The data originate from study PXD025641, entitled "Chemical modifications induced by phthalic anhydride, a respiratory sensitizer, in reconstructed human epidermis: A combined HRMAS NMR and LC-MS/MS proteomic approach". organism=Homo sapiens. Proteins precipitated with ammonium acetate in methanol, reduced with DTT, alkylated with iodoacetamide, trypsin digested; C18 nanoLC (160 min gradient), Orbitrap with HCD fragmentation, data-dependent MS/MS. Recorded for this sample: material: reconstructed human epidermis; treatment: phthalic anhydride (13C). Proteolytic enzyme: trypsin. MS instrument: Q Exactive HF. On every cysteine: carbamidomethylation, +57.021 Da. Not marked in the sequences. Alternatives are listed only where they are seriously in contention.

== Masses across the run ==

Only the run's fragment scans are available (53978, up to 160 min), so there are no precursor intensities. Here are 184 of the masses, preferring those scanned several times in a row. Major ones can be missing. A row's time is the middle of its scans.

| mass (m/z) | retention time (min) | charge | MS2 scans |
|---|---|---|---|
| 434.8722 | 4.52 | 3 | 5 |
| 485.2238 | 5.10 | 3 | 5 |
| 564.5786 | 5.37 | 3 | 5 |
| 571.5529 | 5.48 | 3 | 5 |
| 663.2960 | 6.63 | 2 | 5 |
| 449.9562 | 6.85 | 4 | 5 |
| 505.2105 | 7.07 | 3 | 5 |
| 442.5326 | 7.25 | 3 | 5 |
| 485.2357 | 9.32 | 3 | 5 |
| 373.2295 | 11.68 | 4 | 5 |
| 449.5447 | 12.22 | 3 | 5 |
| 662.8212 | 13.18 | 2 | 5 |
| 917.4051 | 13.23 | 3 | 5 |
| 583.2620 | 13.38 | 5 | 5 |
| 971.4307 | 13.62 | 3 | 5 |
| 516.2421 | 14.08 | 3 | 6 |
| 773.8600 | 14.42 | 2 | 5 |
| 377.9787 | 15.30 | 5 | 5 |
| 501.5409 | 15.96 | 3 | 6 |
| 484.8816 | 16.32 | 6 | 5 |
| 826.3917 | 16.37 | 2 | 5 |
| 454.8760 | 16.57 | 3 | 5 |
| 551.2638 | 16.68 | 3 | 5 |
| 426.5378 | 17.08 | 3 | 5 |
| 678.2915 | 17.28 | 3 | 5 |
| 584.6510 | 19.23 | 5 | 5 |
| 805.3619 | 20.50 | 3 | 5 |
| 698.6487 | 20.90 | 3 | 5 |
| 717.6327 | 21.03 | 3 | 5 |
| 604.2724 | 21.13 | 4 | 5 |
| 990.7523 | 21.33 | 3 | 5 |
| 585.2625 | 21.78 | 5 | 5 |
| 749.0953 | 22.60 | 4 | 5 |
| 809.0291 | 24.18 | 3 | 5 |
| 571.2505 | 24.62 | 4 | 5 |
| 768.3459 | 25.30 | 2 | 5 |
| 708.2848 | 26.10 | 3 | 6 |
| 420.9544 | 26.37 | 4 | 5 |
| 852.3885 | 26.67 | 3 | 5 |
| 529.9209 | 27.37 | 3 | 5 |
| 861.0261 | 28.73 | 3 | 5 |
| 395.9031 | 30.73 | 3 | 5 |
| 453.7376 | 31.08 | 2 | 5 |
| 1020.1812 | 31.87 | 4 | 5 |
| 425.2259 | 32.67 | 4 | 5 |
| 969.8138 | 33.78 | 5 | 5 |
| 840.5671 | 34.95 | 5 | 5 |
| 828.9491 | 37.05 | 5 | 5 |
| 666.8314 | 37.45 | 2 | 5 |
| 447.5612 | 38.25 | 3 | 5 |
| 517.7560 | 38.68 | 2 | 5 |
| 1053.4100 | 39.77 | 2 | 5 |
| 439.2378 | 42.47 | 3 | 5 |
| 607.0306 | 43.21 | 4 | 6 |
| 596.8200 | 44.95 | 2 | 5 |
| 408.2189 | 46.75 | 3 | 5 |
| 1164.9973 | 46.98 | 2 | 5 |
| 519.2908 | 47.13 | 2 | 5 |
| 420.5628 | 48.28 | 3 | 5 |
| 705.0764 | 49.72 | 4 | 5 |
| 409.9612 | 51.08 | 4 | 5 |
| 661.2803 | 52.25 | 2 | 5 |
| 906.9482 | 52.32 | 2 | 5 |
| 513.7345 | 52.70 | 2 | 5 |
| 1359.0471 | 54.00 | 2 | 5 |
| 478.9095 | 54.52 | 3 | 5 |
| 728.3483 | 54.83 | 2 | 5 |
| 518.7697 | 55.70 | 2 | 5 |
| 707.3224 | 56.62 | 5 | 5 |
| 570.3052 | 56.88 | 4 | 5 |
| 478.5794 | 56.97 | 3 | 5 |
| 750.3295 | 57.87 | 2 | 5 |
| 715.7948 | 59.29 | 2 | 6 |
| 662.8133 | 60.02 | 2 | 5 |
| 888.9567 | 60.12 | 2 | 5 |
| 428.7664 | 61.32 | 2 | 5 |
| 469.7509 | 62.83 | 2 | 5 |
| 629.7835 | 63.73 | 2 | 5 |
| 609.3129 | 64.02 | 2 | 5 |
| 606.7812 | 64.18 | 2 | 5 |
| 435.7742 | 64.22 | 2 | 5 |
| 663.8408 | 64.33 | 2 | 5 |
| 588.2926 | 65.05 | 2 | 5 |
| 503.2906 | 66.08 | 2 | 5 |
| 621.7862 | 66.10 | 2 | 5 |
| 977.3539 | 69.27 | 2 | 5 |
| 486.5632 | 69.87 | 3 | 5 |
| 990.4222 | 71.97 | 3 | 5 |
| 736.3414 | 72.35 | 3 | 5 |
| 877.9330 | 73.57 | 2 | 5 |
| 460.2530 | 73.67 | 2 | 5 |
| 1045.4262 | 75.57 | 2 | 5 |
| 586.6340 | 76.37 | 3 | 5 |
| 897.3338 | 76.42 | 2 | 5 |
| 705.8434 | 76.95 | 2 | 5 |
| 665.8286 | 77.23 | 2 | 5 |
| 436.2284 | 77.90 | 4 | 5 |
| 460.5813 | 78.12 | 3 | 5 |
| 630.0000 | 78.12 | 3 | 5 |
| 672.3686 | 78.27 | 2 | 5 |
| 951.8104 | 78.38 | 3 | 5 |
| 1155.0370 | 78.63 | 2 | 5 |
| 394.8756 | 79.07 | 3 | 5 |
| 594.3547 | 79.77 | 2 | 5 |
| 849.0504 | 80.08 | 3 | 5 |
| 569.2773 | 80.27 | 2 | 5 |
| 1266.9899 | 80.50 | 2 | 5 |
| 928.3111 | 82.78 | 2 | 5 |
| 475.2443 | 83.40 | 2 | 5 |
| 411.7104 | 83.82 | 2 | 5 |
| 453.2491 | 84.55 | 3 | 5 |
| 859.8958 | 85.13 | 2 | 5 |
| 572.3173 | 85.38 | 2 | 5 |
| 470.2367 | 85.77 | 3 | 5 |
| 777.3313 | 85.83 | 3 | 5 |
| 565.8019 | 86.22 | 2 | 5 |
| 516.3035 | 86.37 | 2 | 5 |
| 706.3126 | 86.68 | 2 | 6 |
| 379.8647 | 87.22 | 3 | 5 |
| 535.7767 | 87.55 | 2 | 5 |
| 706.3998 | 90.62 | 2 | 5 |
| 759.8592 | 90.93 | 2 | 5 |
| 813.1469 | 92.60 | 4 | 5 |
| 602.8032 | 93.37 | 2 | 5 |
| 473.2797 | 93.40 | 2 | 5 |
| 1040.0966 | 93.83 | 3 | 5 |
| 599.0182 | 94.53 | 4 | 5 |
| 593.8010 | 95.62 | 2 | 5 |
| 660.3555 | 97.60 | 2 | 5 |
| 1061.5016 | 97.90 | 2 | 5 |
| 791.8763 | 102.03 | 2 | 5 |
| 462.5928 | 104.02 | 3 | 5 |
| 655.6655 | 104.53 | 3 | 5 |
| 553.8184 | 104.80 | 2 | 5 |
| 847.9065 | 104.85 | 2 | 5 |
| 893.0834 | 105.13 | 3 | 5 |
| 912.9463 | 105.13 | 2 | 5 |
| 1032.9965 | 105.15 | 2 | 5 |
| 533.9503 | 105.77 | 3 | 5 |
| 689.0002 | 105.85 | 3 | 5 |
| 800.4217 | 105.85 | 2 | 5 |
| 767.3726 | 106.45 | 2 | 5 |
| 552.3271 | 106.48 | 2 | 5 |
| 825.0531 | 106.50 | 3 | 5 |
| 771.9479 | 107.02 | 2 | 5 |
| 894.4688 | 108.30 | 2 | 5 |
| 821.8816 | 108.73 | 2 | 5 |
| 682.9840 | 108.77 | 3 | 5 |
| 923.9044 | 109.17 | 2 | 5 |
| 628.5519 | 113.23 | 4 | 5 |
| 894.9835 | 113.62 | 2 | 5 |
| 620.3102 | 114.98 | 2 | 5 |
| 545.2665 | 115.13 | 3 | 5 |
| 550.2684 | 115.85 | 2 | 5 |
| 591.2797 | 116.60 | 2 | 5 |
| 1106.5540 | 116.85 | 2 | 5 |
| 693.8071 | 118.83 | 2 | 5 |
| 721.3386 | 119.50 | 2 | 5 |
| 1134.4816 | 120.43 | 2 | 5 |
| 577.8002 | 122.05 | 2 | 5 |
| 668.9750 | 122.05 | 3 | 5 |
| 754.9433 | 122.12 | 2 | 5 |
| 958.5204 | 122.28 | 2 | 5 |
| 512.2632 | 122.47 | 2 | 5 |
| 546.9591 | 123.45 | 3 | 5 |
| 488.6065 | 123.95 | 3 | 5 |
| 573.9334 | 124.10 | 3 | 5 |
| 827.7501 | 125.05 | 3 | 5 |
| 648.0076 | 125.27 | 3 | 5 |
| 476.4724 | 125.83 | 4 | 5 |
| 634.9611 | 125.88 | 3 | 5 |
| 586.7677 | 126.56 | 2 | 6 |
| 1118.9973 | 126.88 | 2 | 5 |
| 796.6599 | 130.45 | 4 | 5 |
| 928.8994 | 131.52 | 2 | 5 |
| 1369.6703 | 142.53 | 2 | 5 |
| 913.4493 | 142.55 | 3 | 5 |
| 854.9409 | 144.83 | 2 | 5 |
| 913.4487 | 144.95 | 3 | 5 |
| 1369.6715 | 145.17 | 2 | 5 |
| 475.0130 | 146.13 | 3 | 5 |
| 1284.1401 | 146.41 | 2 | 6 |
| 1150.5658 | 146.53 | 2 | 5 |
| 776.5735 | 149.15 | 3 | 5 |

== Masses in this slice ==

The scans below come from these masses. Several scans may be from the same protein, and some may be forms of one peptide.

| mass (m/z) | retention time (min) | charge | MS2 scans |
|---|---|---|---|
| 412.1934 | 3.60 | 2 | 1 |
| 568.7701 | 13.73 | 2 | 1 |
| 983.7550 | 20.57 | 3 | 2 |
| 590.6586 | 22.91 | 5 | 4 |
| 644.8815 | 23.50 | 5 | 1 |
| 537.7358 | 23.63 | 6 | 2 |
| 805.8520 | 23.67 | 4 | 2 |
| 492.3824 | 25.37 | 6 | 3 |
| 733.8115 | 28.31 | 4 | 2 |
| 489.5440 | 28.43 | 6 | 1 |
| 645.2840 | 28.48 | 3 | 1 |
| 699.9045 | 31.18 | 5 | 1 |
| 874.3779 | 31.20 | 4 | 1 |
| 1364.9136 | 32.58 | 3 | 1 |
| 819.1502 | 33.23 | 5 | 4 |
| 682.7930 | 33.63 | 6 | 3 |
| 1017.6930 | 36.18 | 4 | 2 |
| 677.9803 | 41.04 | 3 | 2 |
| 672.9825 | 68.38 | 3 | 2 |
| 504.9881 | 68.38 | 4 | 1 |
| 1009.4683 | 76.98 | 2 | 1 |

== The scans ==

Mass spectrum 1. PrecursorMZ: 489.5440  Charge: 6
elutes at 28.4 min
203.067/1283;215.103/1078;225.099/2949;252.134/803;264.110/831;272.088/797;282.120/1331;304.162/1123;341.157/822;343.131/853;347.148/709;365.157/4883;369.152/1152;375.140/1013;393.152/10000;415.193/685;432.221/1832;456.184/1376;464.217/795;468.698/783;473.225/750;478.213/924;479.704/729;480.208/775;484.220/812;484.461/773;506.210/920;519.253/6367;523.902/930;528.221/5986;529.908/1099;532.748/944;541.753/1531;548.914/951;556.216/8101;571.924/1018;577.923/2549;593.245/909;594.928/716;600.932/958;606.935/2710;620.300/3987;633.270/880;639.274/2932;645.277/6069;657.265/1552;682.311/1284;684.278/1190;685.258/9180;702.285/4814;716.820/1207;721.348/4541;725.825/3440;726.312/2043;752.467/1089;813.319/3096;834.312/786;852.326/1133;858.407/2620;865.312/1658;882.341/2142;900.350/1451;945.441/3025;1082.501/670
Leading candidate: (pyro)-QGSHYEQSVDSSGHSGSHHSHTTSQER
ID confidence: 99%
Protein: Filaggrin (FLG, P20930)
Peak identities: 203.07 [DS internal], 215.10 [VD internal], 225.10 [SH internal], 264.11 [GSH-H2O internal], 282.12 [GSH internal], 304.16 [y2], 343.13 [b6^2], 365.16 [a4], 369.15 [SSGH internal], 375.14 [b4-H2O], 393.15 [b4], 415.19 [y3-NH3], 432.22 [y3], 464.22 [y8-H2O^2], 473.23 [y8^2], 484.22 [y13^3], 519.25 [y4], 528.22 [a5], 529.91 [y14^3], 532.75 [y9-H2O^2], 541.75 [y9^2], 548.91 [y15^3], 556.22 [b5], 577.92 [y16^3], 606.94 [y17^3], 620.30 [y5], 645.28 [y18^3], 657.27 [a6], 682.31 [y12^2], 685.26 [b6], 716.82 [y13-H2O^2], 721.35 [y6], 725.83 [y13^2], 813.32 [b7], 858.41 [y7], 882.34 [b8-H2O], 900.35 [b8], 945.44 [y8], 1082.50 [y9]

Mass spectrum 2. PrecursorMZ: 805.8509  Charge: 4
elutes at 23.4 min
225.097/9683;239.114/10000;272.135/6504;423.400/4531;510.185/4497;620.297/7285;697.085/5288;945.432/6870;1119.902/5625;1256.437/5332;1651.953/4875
Leading candidate: GGRQGSHYEQSVDSSGHSGSHHSHTTSQER selected as M+1
ID confidence: 30%
Other contenders: GGRQGSHYEQ(deam)SVDSSGHSGSHHSHTTSQER, probability 15%; GGRQ(deam)GSHYEQSVDSSGHSGSHHSHTTSQER, probability 15%
Deamidation and a 13C precursor both add about 1 Da.
Protein: Filaggrin (FLG, P20930), if the peptide is right
Peak identities (best match): 272.14 [b6^2], 620.30 [y5], 945.43 [y8]

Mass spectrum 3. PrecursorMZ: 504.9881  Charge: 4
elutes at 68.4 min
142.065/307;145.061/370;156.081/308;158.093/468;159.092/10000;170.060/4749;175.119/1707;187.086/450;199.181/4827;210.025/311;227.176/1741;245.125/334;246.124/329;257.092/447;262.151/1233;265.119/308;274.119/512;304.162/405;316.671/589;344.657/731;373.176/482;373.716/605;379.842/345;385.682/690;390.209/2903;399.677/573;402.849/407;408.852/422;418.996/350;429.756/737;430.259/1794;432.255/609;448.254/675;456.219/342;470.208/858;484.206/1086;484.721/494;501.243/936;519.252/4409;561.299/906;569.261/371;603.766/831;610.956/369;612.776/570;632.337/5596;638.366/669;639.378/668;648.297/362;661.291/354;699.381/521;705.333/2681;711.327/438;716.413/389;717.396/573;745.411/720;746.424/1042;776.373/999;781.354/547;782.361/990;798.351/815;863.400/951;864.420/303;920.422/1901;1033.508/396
Leading candidate: WSGSASR(cit)NHLGSAWEQSR
ID confidence: 60%
Other contenders: WSGSASRN(deam)HLGSAWEQSR, probability 20%; WSGSASRNHLGSAWEQSR selected as M+1, probability 5%
Protein: Filaggrin (FLG, P20930)
Peak identities (best match): 145.06 [SG internal], 158.09 [y1-NH3], 159.09 [W immonium], 175.12 [y1], 245.13 [y2-NH3], 246.12 [a2], 262.15 [y2], 274.12 [b2], 344.66 [y5-NH3^2], 390.21 [y3], 484.21 [b9-NH3^2], 501.24 [y4-H2O], 519.25 [y4], 569.26 [b11-NH3^2], 610.96 [y17^3], 612.78 [b12-NH3^2], 648.30 [b13-NH3^2], 705.33 [y5], 776.37 [y6], 863.40 [y7], 920.42 [y8], 1033.51 [y9]

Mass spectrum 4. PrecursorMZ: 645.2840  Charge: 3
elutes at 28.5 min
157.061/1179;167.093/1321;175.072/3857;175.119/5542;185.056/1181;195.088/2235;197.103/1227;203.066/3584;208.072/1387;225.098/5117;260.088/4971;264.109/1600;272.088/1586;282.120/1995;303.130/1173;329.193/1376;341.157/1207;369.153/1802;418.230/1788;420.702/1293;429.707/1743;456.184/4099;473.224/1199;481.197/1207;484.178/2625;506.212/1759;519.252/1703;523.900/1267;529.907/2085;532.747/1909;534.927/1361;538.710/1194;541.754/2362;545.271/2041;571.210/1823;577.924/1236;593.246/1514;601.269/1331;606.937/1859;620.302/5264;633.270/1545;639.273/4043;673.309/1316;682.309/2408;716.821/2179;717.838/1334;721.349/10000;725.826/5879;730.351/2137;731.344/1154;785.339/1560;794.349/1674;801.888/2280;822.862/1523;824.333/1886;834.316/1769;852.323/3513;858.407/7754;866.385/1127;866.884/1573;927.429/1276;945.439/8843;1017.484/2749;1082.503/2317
Against scan 1, the neutral mass is about 998.39 Da lighter. Recurring here: scan 1's y8, y8^2, y9, y9^2, y12^2, y13^2, y16^3 and y17^3.
Leading candidate: DSSGHSGSHHSHTTSQER
ID confidence: 90%
Protein: Filaggrin (FLG, P20930)
Peak identities: 167.09 [GH-CO internal], 175.07 [a2], 175.12 [y1], 185.06 [b2-H2O], 195.09 [GH internal], 197.10 [HS-CO internal], 203.07 [b2], 225.10 [HS internal], 264.11 [SGH-H2O internal], 272.09 [b3-H2O], 282.12 [SGH internal], 369.15 [SSGH internal], 420.70 [y7-H2O^2], 429.71 [y7^2], 456.18 [a5], 473.22 [y8^2], 484.18 [b5], 519.25 [y4], 532.75 [y9-H2O^2], 538.71 [b11^2], 541.75 [y9^2], 571.21 [b6], 577.92 [y16^3], 606.94 [y17^3], 620.30 [y5], 639.27 [p-H2O^3], 673.31 [y12-H2O^2], 682.31 [y12^2], 716.82 [y13-H2O^2], 721.35 [y6], 725.83 [y13^2], 794.35 [y14^2], 822.86 [y15^2], 824.33 [a9], 834.32 [b9-H2O], 852.32 [b9], 858.41 [y7], 866.39 [y16^2], 866.88 [y16^2+i], 927.43 [y8-H2O], 945.44 [y8], 1082.50 [y9]

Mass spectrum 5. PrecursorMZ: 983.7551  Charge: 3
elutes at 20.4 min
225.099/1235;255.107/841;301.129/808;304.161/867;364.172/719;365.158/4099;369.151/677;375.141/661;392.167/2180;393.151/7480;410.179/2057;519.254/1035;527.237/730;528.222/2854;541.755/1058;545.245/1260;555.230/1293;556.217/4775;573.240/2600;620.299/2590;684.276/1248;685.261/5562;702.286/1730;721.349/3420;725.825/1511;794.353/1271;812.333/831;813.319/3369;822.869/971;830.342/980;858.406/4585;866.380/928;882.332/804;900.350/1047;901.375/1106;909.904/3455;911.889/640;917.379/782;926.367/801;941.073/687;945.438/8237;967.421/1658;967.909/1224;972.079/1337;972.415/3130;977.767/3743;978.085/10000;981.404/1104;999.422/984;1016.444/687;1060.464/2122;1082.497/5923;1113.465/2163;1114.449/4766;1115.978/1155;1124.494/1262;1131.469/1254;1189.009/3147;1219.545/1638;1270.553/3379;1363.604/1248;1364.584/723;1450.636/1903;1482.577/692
Against scan 1, the neutral mass is about 17.02 Da heavier. The peaks in common include that scan's y4, y5, y6, y7, y8, y9, y9^2 and y13^2. Shifted by that mass: scan 1's b4 to 410.18, b5 to 573.24, b6 to 702.29, b7 to 830.34, b8 to 917.38.
Leading candidate: QGSHYEQSVDSSGHSGSHHSHTTSQER
ID confidence: 99%
Protein: Filaggrin (FLG, P20930)
Peak identities: 225.10 [SH internal], 255.11 [b3-H2O], 301.13 [HY internal], 304.16 [y2], 369.15 [SSGH internal], 392.17 [b4-H2O], 393.15 [b4-NH3], 410.18 [b4], 519.25 [y4], 541.76 [y9^2], 545.25 [a5], 555.23 [b5-H2O], 556.22 [b5-NH3], 573.24 [b5], 620.30 [y5], 684.28 [b6-H2O], 685.26 [b6-NH3], 702.29 [b6], 721.35 [y6], 725.83 [y13^2], 794.35 [y14^2], 812.33 [b7-H2O], 813.32 [b7-NH3], 822.87 [y15^2], 830.34 [b7], 858.41 [y7], 866.38 [y16^2], 900.35 [b8-NH3], 901.38 [y17-NH3^2], 909.90 [y17^2], 917.38 [b8], 941.07 [y26^3], 945.44 [y8], 967.42 [y18^2], 977.77 [p-H2O^3], 978.09 [p-NH3^3], 999.42 [b9-NH3], 1016.44 [b9], 1060.46 [y20^2], 1082.50 [y9], 1113.47 [b10-H2O], 1114.45 [b10-NH3], 1115.98 [y21-NH3^2], 1124.49 [y21^2], 1131.47 [b10], 1189.01 [y22^2], 1219.55 [y10], 1270.55 [y23^2], 1363.60 [y12], 1450.64 [y13], 1482.58 [b14-NH3]

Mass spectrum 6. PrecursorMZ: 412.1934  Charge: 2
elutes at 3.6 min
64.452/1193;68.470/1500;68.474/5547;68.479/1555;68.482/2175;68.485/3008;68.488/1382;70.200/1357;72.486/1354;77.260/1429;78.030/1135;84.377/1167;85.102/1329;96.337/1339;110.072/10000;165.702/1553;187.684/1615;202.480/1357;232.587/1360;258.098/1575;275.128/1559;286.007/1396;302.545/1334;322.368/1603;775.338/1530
Leading candidate: HHEASSR
ID confidence: 60%
Protein: Filaggrin (FLG, P20930), if the peptide is right
Peak identities: 110.07 [H immonium], 275.13 [b2]

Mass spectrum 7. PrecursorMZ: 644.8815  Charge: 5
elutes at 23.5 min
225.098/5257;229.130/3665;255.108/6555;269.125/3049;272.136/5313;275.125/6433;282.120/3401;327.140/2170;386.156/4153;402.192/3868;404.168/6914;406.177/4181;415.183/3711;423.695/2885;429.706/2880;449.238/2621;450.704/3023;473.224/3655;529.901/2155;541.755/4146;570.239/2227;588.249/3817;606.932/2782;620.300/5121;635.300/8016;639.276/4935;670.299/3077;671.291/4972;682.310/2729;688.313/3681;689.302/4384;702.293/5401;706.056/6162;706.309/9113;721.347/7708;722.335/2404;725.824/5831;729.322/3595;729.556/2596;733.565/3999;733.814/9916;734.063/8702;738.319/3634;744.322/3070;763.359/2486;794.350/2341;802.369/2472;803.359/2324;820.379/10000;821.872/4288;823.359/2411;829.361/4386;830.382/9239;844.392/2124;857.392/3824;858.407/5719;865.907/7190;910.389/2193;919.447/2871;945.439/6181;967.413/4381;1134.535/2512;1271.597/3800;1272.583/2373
Leading candidate: GGR(cit)QGSHYEQSVDSSGHSGSHHSHTTSQER
ID confidence: 40%
Protein: Filaggrin (FLG, P20930), if the peptide is right
Peak identities: 255.11 [b3-NH3], 272.14 [b3], 282.12 [GSH internal], 429.71 [y7^2], 473.22 [y8^2], 529.90 [y14^3], 541.76 [y9^2], 606.93 [y17^3], 620.30 [y5], 682.31 [y12^2], 721.35 [y6], 725.82 [y13^2], 794.35 [y14^2], 858.41 [y7], 945.44 [y8], 967.41 [y18^2]

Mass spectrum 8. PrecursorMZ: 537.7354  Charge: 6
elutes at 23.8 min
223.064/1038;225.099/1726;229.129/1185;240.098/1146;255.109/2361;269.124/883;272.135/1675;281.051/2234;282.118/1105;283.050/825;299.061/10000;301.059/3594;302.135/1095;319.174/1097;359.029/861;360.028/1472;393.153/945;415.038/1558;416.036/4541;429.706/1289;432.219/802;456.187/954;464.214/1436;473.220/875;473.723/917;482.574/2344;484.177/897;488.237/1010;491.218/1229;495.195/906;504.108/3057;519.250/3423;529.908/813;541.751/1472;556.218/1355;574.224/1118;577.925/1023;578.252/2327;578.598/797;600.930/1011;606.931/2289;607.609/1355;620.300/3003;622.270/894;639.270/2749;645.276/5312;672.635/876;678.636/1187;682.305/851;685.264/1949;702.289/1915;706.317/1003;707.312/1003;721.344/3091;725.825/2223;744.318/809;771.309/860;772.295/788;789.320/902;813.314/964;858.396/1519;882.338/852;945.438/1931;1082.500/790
Leading candidate: GGRQGSHYEQ(deam)SVDSSGHSGSHHSHTTSQER selected as M+1
ID confidence: 35%
Other contenders: GGRQ(deam)GSHYEQSVDSSGHSGSHHSHTTSQER selected as M+1, probability 35%; GGRQGSHYEQSVDSSGHSGSHHSHTTSQER selected as M+2, probability 20%
Deamidation and a 13C precursor both add about 1 Da.
Protein: Filaggrin (FLG, P20930)
Peak identities (best match): 272.14 [b6^2], 282.12 [GSH internal], 302.14 [y5-NH3^2], 429.71 [y7^2], 432.22 [y3], 464.21 [y8-H2O^2], 473.22 [y8^2], 473.72 [y8^2+i], 519.25 [y4], 529.91 [y14^3], 541.75 [y9^2], 577.93 [y16^3], 606.93 [y17^3], 620.30 [y5], 645.28 [y18^3], 682.31 [y12^2], 707.31 [y20^3], 721.34 [y6], 725.83 [y13^2], 858.40 [y7], 945.44 [y8], 1082.50 [y9]

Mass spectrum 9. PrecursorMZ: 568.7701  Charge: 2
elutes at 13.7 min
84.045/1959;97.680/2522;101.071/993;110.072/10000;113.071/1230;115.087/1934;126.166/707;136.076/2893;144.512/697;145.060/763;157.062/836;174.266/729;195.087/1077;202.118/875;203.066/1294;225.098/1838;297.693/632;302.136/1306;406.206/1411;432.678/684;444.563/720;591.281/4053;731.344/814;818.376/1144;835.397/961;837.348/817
Leading candidate: SDVSR(cit)GQSGSR
ID confidence: 90%
Protein: Filaggrin (FLG, P20930)
Peak identities: 84.05 [Q-NH3 immonium], 101.07 [Q immonium], 203.07 [b2], 302.14 [b3], 406.21 [y4], 591.28 [y6], 731.34 [b7], 818.38 [b8], 835.40 [y8]

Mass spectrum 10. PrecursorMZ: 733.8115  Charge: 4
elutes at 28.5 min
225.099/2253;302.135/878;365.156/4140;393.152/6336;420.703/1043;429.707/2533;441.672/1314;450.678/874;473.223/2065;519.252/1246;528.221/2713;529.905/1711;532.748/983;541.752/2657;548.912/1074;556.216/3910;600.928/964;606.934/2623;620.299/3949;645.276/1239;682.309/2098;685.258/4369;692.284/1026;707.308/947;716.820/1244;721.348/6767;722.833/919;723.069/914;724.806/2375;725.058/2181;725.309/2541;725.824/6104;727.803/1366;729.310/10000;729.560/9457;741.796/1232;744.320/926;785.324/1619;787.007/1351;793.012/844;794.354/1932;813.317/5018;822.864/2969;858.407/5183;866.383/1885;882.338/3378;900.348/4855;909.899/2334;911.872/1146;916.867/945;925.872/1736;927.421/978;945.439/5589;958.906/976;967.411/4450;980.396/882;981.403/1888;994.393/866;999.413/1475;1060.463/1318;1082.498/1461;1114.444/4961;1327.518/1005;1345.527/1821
Same neutral mass as scan 1, in a different charge state and at about the same time. Recurring here: that scan's y9, y9^2, y12^2, y13^2, y14^3, y15^3, y17^3 and y18^3.
Leading candidate: (pyro)-QGSHYEQSVDSSGHSGSHHSHTTSQER
ID confidence: 99%
Protein: Filaggrin (FLG, P20930)
Peak identities: 225.10 [SH internal], 302.14 [SVD internal], 365.16 [a4], 393.15 [b4], 420.70 [y7-H2O^2], 429.71 [y7^2], 441.67 [b8-H2O^2], 450.68 [b8^2], 473.22 [y8^2], 519.25 [y4], 528.22 [a5], 529.91 [y14^3], 532.75 [y9-H2O^2], 541.75 [y9^2], 548.91 [y15^3], 556.22 [b5], 606.93 [y17^3], 620.30 [y5], 645.28 [y18^3], 682.31 [y12^2], 685.26 [b6], 692.28 [b20^3], 707.31 [y20^3], 716.82 [y13-H2O^2], 721.35 [y6], 725.82 [y13^2], 729.31 [p-H2O^4], 729.56 [p-NH3^4], 741.80 [b14^2], 785.32 [a7], 793.01 [y22^3], 794.35 [y14^2], 813.32 [b7], 822.86 [y15^2], 858.41 [y7], 866.38 [y16^2], 882.34 [b8-H2O], 900.35 [b8], 909.90 [y17^2], 916.87 [b18-H2O^2], 925.87 [b18^2], 927.42 [y8-H2O], 945.44 [y8], 958.91 [y18-NH3^2], 967.41 [y18^2], 981.40 [b9-H2O], 994.39 [b19^2], 999.41 [b9], 1060.46 [y20^2], 1082.50 [y9], 1114.44 [b10], 1327.52 [b13-H2O], 1345.53 [b13]

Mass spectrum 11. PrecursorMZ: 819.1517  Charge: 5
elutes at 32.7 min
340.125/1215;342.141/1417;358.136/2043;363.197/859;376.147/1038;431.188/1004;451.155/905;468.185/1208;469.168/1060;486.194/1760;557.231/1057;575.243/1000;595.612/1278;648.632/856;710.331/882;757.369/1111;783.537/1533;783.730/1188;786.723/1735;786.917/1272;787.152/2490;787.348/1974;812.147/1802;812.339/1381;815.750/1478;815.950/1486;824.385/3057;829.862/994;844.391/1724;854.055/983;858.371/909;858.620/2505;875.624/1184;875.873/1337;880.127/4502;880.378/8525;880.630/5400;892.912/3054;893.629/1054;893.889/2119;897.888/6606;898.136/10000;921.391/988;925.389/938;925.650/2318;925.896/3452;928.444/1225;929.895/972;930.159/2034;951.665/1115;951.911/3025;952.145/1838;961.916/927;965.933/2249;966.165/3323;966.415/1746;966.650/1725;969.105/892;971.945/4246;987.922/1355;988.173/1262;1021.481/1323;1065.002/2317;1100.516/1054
Leading candidate: GSSGSQASDSEGHSEESDTQSVSAHGQAGPHQQSHQESTR
ID confidence: 90%
Protein: Filaggrin (FLG, P20930)
Peak identities: 358.14 [b5-H2O], 363.20 [y3], 376.15 [b5], 486.19 [b6-H2O], 557.23 [b7-H2O], 575.24 [b7], 595.61 [y16^3], 710.33 [y20^3], 757.37 [y6], 787.35 [y14-NH3^2], 815.75 [p-NH3^5], 815.95 [p-NH3^5+i], 824.39 [y15^2], 844.39 [y7], 854.06 [y24^3], 892.91 [y16^2], 928.44 [y17^2], 969.11 [y27^3], 971.95 [y18^2], 1021.48 [y19^2], 1065.00 [y20^2], 1100.52 [y9]

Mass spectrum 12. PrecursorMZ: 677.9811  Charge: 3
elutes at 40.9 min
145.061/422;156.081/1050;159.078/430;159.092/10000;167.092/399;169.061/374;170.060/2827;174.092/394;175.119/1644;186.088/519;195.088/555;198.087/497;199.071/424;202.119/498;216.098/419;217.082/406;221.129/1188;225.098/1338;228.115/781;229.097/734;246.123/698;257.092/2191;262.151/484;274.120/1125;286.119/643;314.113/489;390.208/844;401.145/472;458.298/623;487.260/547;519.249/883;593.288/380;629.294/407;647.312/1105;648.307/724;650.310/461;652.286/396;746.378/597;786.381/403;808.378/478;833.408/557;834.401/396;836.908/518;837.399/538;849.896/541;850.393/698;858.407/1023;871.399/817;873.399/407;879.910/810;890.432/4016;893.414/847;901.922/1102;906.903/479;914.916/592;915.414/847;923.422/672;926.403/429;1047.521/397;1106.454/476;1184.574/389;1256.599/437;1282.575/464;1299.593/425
Leading candidate: WSGSASRNHLGSAW(ox)EQSR
ID confidence: 25%
Other contenders: WSGSASRNH(ox)LGSAWEQSR, probability 10%
Positional isomers that this scan does not fully resolve.
Protein: Filaggrin (FLG, P20930), if the peptide is right
Peak identities (best match): 159.09 [W immonium], 175.12 [y1], 198.09 [GSA-H2O internal], 216.10 [GSA internal], 246.12 [a2], 262.15 [y2], 274.12 [b2], 390.21 [y3], 519.25 [y4], 647.31 [b13-H2O^2], 871.40 [y16-NH3^2], 879.91 [y16^2], 914.92 [y17-NH3^2], 915.41 [y17-NH3^2+i], 923.42 [y17^2], 1282.58 [y11-H2O]

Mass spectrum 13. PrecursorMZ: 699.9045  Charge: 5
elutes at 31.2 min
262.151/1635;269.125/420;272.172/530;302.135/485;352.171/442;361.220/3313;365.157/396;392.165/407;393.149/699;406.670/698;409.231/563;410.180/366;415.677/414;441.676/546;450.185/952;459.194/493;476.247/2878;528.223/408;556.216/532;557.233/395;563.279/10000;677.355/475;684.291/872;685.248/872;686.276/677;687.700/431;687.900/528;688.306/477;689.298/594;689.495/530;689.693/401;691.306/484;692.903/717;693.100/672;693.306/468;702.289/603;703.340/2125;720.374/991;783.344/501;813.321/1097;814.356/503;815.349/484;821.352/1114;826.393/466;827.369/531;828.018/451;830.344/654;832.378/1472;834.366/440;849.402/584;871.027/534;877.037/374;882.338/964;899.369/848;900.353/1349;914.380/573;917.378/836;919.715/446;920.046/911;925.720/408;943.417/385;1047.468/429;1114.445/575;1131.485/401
Leading candidate: QGSHYEQSVDSSGHSGSHHSHTTSQ(deam)ERSDVSR selected as M+1
ID confidence: 65%
Other contenders: QGSHYEQSVDSSGHSGSHHSHTTSQERSDVSR selected as M+2, probability 25%
Deamidation and a 13C precursor both add about 1 Da.
Protein: Filaggrin (FLG, P20930)
Peak identities (best match): 262.15 [y2], 302.14 [SVD internal], 361.22 [y3], 392.17 [b4-H2O], 393.15 [b4-NH3], 406.67 [b7-H2O^2], 410.18 [b4], 415.68 [b7^2], 450.19 [b8-H2O^2], 459.19 [b8^2], 476.25 [y4], 556.22 [b5-NH3], 557.23 [b10-H2O^2], 563.28 [y5], 702.29 [b6], 813.32 [b7-NH3], 830.34 [b7], 899.37 [b8-H2O], 900.35 [b8-NH3], 917.38 [b8], 1047.47 [y9-NH3], 1114.45 [b10-NH3], 1131.49 [b10]

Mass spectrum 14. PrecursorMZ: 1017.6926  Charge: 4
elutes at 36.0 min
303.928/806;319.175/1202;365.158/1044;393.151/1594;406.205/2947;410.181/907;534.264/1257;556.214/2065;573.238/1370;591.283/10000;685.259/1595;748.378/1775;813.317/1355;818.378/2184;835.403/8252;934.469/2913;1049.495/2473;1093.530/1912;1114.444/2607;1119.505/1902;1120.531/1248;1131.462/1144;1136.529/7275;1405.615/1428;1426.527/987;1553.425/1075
Leading candidate: QGSHYEQSVDSSGHSGSHHSHTTSQERSDVSRGQ(deam)SGSR selected as M+1
ID confidence: 60%
Other contenders: QGSHYEQSVDSSGHSGSHHSHTTSQERSDVSRGQSGSR selected as M+2, probability 15%; QGSHYEQSVDSSGHSGSHHSHTTSQ(deam)ERSDVSRGQSGSR selected as M+1, probability 10%
Deamidation and a 13C precursor both add about 1 Da.
Protein: Filaggrin (FLG, P20930)
Peak identities (best match): 319.18 [y3], 393.15 [b4-NH3], 406.21 [y4], 410.18 [b4], 556.21 [b5-NH3], 573.24 [b5], 685.26 [b6-NH3], 748.38 [y7], 813.32 [b7-NH3], 818.38 [y8-NH3], 835.40 [y8], 934.47 [y9], 1049.50 [y10], 1114.44 [b10-NH3], 1119.51 [y11-NH3], 1131.46 [b10], 1136.53 [y11]

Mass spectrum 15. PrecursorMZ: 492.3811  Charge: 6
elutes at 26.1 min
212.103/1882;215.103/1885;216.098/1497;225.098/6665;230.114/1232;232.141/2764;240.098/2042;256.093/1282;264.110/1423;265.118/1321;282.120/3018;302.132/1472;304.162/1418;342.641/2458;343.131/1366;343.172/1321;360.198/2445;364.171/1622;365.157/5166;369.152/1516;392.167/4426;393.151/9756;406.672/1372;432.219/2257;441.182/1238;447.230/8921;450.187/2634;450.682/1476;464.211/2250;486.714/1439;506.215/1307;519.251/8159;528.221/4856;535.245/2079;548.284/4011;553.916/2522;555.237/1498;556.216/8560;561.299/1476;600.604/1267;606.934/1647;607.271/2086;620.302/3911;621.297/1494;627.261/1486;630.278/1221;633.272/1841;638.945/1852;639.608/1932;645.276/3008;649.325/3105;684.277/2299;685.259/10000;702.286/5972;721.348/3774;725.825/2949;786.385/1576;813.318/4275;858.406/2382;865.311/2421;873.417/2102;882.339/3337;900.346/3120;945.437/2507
Same neutral mass as scan 5, in a different charge state, but 6 min later. Shared peaks include scan 5's b6, y2, y4, y5, y6, y7, y8 and y13^2.
Leading candidate: QGSHYEQSVDSSGHSGSHHSHTTSQER
ID confidence: 90%
Protein: Filaggrin (FLG, P20930)
Peak identities: 215.10 [VD internal], 216.10 [QS internal], 225.10 [SH internal], 256.09 [b3-NH3], 264.11 [GSH-H2O internal], 282.12 [GSH internal], 302.13 [SVD internal], 304.16 [y2], 342.64 [b6-H2O^2], 343.13 [b6-NH3^2], 369.15 [SSGH internal], 392.17 [b4-H2O], 393.15 [b4-NH3], 406.67 [b7-H2O^2], 432.22 [y3], 450.19 [b8-H2O^2], 450.68 [b8-NH3^2], 519.25 [y4], 555.24 [b5-H2O], 556.22 [b5-NH3], 606.93 [y17^3], 607.27 [y17^3+i], 620.30 [y5], 645.28 [y18^3], 684.28 [b6-H2O], 685.26 [b6-NH3], 702.29 [b6], 721.35 [y6], 725.83 [y13^2], 813.32 [b7-NH3], 858.41 [y7], 900.35 [b8-NH3], 945.44 [y8]

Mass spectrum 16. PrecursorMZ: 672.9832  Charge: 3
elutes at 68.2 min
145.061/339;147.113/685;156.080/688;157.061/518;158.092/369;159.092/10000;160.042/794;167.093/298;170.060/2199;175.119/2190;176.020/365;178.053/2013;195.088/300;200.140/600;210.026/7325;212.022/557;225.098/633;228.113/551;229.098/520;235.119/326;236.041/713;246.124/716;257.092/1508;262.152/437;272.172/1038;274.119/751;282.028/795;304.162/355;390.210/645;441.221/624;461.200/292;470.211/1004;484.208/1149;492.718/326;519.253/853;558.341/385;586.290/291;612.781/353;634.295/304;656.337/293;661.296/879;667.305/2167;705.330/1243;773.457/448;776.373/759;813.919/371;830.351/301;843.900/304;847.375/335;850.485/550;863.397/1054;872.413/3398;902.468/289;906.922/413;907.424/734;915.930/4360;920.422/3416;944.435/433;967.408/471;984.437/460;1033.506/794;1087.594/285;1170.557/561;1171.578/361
Leading candidate: WSGSASRN(deam)HLGSAWEQSR
ID confidence: 55%
Other contenders: WSGSASR(cit)NHLGSAWEQSR, probability 30%
Positional isomers that this scan does not fully resolve.
Protein: Filaggrin (FLG, P20930)
Peak identities (best match): 145.06 [SG internal], 158.09 [y1-NH3], 159.09 [W immonium], 175.12 [y1], 246.12 [a2], 262.15 [y2], 274.12 [b2], 390.21 [y3], 484.21 [b9-NH3^2], 492.72 [b9^2], 519.25 [y4], 612.78 [b12-NH3^2], 634.30 [y11-H2O^2], 667.31 [p-NH3^3], 705.33 [y5], 776.37 [y6], 830.35 [b8-NH3], 843.90 [y15^2], 847.38 [b8], 863.40 [y7], 872.41 [y16^2], 906.92 [y17-H2O^2], 907.42 [y17-NH3^2], 915.93 [y17^2], 920.42 [y8], 967.41 [b9-NH3], 984.44 [b9], 1033.51 [y9], 1170.56 [y10]

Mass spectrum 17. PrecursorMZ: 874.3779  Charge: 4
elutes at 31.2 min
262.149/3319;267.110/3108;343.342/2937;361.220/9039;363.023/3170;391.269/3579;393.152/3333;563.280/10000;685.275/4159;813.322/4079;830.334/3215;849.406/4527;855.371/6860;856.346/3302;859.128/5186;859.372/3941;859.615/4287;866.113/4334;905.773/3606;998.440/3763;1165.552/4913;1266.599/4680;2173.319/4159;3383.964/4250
Leading candidate: QGSHYEQSVDSSGHSGSHHSHTTSQER(cit)SDVSR
ID confidence: 40%
Protein: Filaggrin (FLG, P20930), if the peptide is right
Peak identities: 262.15 [y2], 361.22 [y3], 393.15 [b4-NH3], 563.28 [y5], 813.32 [b7-NH3], 830.33 [b7], 849.41 [y7], 998.44 [y18^2], 1165.55 [y10], 1266.60 [y11]

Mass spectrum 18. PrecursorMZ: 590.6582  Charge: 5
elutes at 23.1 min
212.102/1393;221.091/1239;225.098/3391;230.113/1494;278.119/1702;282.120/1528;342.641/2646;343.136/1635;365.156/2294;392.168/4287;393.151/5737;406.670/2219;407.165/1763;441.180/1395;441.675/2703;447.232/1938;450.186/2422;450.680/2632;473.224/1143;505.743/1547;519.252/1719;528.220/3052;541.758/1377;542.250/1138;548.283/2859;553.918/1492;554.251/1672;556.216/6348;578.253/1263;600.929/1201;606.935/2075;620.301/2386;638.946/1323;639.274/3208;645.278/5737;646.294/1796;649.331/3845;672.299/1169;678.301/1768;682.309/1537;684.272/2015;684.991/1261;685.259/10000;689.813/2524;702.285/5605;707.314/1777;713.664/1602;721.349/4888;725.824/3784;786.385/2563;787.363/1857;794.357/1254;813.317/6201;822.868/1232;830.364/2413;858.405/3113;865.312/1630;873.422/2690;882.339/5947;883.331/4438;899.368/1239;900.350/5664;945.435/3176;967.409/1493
The same neutral mass as scan 5, at another charge, but 3 min later. Recurring here: scan 5's y6, y7, y8, y9^2, y13^2, y14^2, y15^2 and y18^2.
Leading candidate: QGSHYEQSVDSSGHSGSHHSHTTSQER
ID confidence: 99%
Protein: Filaggrin (FLG, P20930)
Peak identities: 225.10 [SH internal], 278.12 [b5-H2O^2], 282.12 [GSH internal], 342.64 [b6-H2O^2], 343.14 [b6-NH3^2], 392.17 [b4-H2O], 393.15 [b4-NH3], 406.67 [b7-H2O^2], 407.17 [b7-NH3^2], 450.19 [b8-H2O^2], 450.68 [b8-NH3^2], 473.22 [y8^2], 519.25 [y4], 541.76 [y9^2], 556.22 [b5-NH3], 606.94 [y17^3], 620.30 [y5], 645.28 [y18^3], 678.30 [y19^3], 682.31 [y12^2], 684.27 [b6-H2O], 685.26 [b6-NH3], 702.29 [b6], 707.31 [y20^3], 721.35 [y6], 725.82 [y13^2], 794.36 [y14^2], 813.32 [b7-NH3], 822.87 [y15^2], 858.41 [y7], 899.37 [b8-H2O], 900.35 [b8-NH3], 945.44 [y8], 967.41 [y18^2]

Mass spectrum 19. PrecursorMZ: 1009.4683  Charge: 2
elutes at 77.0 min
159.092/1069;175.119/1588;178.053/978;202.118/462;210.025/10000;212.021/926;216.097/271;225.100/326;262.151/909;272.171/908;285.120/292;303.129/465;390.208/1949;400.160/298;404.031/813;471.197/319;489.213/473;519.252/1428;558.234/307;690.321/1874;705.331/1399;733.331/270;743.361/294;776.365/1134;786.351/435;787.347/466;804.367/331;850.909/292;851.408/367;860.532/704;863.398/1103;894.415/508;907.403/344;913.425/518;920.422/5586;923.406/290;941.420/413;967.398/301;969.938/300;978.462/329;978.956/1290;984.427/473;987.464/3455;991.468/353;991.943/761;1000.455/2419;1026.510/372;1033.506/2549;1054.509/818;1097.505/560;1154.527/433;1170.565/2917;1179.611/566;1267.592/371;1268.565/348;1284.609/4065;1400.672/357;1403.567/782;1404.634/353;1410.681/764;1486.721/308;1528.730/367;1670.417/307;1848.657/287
Leading candidate: WSGSASRN(deam)HLGSAWEQSR selected as M+1
ID confidence: 90%
Protein: Filaggrin (FLG, P20930)
Peak identities: 159.09 [W immonium], 175.12 [y1], 216.10 [QS internal], 262.15 [y2], 303.13 [SGSA internal], 390.21 [y3], 400.16 [b4-H2O], 471.20 [b5-H2O], 489.21 [b5], 519.25 [y4], 558.23 [b6-H2O], 705.33 [y5], 776.37 [y6], 863.40 [y7], 920.42 [y8], 967.40 [b9-NH3], 984.43 [b9], 1000.46 [p-NH3^2], 1033.51 [y9], 1097.51 [b10], 1154.53 [b11], 1170.57 [y10], 1268.57 [y11-NH3], 1528.73 [y13]

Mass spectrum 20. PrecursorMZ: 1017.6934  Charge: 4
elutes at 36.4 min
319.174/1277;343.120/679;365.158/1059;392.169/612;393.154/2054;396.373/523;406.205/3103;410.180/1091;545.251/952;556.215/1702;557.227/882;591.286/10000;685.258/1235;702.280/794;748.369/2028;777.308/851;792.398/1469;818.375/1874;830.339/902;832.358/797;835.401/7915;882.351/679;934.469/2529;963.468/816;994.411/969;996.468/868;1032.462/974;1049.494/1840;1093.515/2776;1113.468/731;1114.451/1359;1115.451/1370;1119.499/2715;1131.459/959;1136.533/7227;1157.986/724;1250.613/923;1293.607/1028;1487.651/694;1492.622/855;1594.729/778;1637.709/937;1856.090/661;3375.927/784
Leading candidate: QGSHYEQSVDSSGHSGSHHSHTTSQERSDVSRGQ(deam)SGSR selected as M+1
ID confidence: 90%
Protein: Filaggrin (FLG, P20930)
Peak identities: 319.17 [y3], 392.17 [b4-H2O], 393.15 [b4-NH3], 406.21 [y4], 410.18 [b4], 556.22 [b5-NH3], 557.23 [b10-H2O^2], 685.26 [b6-NH3], 702.28 [b6], 748.37 [y7], 777.31 [b22^3], 818.38 [y8-NH3], 830.34 [b7], 835.40 [y8], 934.47 [y9], 994.41 [b19-NH3^2], 1032.46 [y10-NH3], 1049.49 [y10], 1113.47 [b10-H2O], 1114.45 [b10-NH3], 1115.45 [b10-NH3+i], 1119.50 [y11-NH3], 1131.46 [b10], 1136.53 [y11]

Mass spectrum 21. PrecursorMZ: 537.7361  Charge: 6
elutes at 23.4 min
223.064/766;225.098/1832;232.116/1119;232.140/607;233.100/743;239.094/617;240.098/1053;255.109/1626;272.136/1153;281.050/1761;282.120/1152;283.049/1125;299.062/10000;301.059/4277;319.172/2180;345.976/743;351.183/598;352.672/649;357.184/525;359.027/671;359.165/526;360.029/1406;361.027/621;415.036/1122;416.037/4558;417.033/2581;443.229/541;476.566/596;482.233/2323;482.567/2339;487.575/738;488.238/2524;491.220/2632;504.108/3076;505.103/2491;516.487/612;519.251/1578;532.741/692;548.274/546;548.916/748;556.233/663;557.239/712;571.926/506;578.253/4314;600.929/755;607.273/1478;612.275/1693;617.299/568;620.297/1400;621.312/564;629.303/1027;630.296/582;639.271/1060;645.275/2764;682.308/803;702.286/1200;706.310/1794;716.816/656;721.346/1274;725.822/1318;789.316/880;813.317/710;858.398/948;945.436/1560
Leading candidate: GGRQGSHYEQ(deam)SVDSSGHSGSHHSHTTSQER selected as M+1
ID confidence: 30%
Other contenders: GGRQ(deam)GSHYEQSVDSSGHSGSHHSHTTSQER selected as M+1, probability 30%; GGRQGSHYEQSVDSSGHSGSHHSHTTSQER selected as M+2, probability 25%
Deamidation and a 13C precursor both add about 1 Da.
Protein: Filaggrin (FLG, P20930)
Peak identities (best match): 272.14 [b6^2], 519.25 [y4], 532.74 [y9-H2O^2], 548.92 [y15^3], 620.30 [y5], 645.28 [y18^3], 682.31 [y12^2], 716.82 [y13-H2O^2], 721.35 [y6], 725.82 [y13^2], 858.40 [y7], 945.44 [y8]

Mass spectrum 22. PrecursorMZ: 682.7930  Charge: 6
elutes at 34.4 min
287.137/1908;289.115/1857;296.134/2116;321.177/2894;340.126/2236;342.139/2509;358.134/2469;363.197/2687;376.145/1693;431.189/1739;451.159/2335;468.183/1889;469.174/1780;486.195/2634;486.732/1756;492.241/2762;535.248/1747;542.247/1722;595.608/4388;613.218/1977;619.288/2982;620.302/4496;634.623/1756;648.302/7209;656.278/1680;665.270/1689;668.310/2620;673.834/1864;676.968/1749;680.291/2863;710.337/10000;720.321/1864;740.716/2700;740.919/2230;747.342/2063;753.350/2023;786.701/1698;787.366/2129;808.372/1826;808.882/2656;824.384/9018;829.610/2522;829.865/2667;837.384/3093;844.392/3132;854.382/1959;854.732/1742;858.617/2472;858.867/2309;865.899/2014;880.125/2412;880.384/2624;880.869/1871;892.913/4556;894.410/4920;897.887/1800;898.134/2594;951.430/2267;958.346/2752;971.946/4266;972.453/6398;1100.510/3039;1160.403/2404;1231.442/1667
The same neutral mass as scan 11, at another charge, but 2 min later. Shared peaks include scan 11's y3, y7, y9, y15^2, y16^2, y16^3, y18^2 and y20^3.
Leading candidate: GSSGSQASDSEGHSEESDTQSVSAHGQAGPHQQSHQESTR
ID confidence: 90%
Protein: Filaggrin (FLG, P20930)
Peak identities: 287.14 [SQA internal], 289.12 [b4], 296.13 [SAH internal], 358.13 [b5-H2O], 363.20 [y3], 376.15 [b5], 486.20 [b6-H2O], 486.73 [y8^2], 492.24 [y4], 542.25 [y9-NH3^2], 595.61 [y16^3], 619.29 [y10^2], 620.30 [y5], 648.30 [y18^3], 710.34 [y20^3], 786.70 [y22^3], 787.37 [y14-NH3^2], 824.38 [y15^2], 844.39 [y7], 892.91 [y16^2], 971.95 [y18^2], 972.45 [y8], 1100.51 [y9]

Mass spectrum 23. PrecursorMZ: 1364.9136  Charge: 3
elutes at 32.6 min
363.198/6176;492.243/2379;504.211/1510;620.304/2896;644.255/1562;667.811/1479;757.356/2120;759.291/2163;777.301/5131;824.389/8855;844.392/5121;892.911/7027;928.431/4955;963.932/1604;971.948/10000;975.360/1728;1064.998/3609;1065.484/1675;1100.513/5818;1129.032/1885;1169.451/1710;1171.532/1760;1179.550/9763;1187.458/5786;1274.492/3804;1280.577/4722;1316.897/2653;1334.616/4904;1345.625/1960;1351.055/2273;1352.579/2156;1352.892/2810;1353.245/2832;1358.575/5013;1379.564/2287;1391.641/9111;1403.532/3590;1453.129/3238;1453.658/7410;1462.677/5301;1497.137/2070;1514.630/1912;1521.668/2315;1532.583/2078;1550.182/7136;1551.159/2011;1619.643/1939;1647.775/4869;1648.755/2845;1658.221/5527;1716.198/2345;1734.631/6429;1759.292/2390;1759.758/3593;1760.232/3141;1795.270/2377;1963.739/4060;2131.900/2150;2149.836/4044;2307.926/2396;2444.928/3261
Leading candidate: GSSGSQASDSEGHSEESDTQSVSAHGQAGPHQQSHQESTR selected as M+1
ID confidence: 99%
Protein: Filaggrin (FLG, P20930)
Peak identities: 363.20 [y3], 492.24 [y4], 504.21 [b6], 620.30 [y5], 644.26 [b8-H2O], 667.81 [y11^2], 757.36 [y6], 759.29 [b9-H2O], 777.30 [b9], 824.39 [y15^2], 844.39 [y7], 892.91 [y16^2], 928.43 [y17^2], 971.95 [y18^2], 975.36 [b11-H2O], 1065.00 [y20^2], 1100.51 [y9], 1129.03 [y21^2], 1169.45 [b13-H2O], 1179.55 [y22^2], 1187.46 [b13], 1274.49 [b14], 1280.58 [y24^2], 1334.62 [y11], 1351.06 [b28^2], 1358.58 [p-H2O^3], 1379.56 [b29^2], 1391.64 [y12], 1403.53 [b15], 1453.13 [y27^2], 1462.68 [y13], 1521.67 [y28^2], 1532.58 [b16], 1550.18 [y29^2], 1647.78 [y15], 1658.22 [y31^2], 1734.63 [b18], 1963.74 [b20], 2149.84 [b22], 2307.93 [b24]

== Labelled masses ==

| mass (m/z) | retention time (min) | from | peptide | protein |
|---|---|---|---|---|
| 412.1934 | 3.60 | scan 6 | HHEASSR (uncertain) | FLG, if the peptide is right |
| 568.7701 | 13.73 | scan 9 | SDVSR(cit)GQSGSR | FLG |
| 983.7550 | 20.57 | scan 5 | QGSHYEQSVDSSGHSGSHHSHTTSQER | FLG |
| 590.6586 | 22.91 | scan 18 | QGSHYEQSVDSSGHSGSHHSHTTSQER | FLG |
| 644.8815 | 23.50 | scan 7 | GGR(cit)QGSHYEQSVDSSGHSGSHHSHTTSQER (only a guess) | FLG, if the peptide is right |
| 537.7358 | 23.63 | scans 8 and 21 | GGRQGSHYEQ(deam)SVDSSGHSGSHHSHTTSQER selected as M+1 (uncertain) | FLG |
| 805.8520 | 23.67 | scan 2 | GGRQGSHYEQSVDSSGHSGSHHSHTTSQER selected as M+1 (only a guess) | FLG, if the peptide is right |
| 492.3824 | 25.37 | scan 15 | QGSHYEQSVDSSGHSGSHHSHTTSQER | FLG |
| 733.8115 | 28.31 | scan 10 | (pyro)-QGSHYEQSVDSSGHSGSHHSHTTSQER | FLG |
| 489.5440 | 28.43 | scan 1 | (pyro)-QGSHYEQSVDSSGHSGSHHSHTTSQER | FLG |
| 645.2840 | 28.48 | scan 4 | DSSGHSGSHHSHTTSQER | FLG |
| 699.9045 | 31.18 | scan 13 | QGSHYEQSVDSSGHSGSHHSHTTSQ(deam)ERSDVSR selected as M+1 (uncertain) | FLG |
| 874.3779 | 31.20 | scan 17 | QGSHYEQSVDSSGHSGSHHSHTTSQER(cit)SDVSR (only a guess) | FLG, if the peptide is right |
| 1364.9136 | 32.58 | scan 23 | GSSGSQASDSEGHSEESDTQSVSAHGQAGPHQQSHQESTR selected as M+1 | FLG |
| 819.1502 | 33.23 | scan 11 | GSSGSQASDSEGHSEESDTQSVSAHGQAGPHQQSHQESTR | FLG |
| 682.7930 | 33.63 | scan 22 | GSSGSQASDSEGHSEESDTQSVSAHGQAGPHQQSHQESTR | FLG |
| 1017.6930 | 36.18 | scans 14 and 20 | QGSHYEQSVDSSGHSGSHHSHTTSQERSDVSRGQ(deam)SGSR selected as M+1 | FLG |
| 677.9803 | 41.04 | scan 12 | WSGSASRNHLGSAW(ox)EQSR (only a guess) | FLG, if the peptide is right |
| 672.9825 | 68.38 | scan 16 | WSGSASRN(deam)HLGSAWEQSR (site uncertain) | FLG |
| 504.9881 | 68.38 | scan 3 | WSGSASR(cit)NHLGSAWEQSR (modification uncertain) | FLG |
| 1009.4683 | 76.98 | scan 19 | WSGSASRN(deam)HLGSAWEQSR selected as M+1 | FLG |

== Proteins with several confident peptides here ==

- Scans 1, 3, 4, 5, 8, 9, 10, 11, 13, 14, 15, 16, 18, 19, 20, 21, 22 and 23: 8 peptides of Filaggrin (FLG, P20930). These scans cover residues 1713-1752, 1822-1862 and 1934-1951 of its 4061 residues. Scans 2, 6, 7, 12 and 17 may belong here too.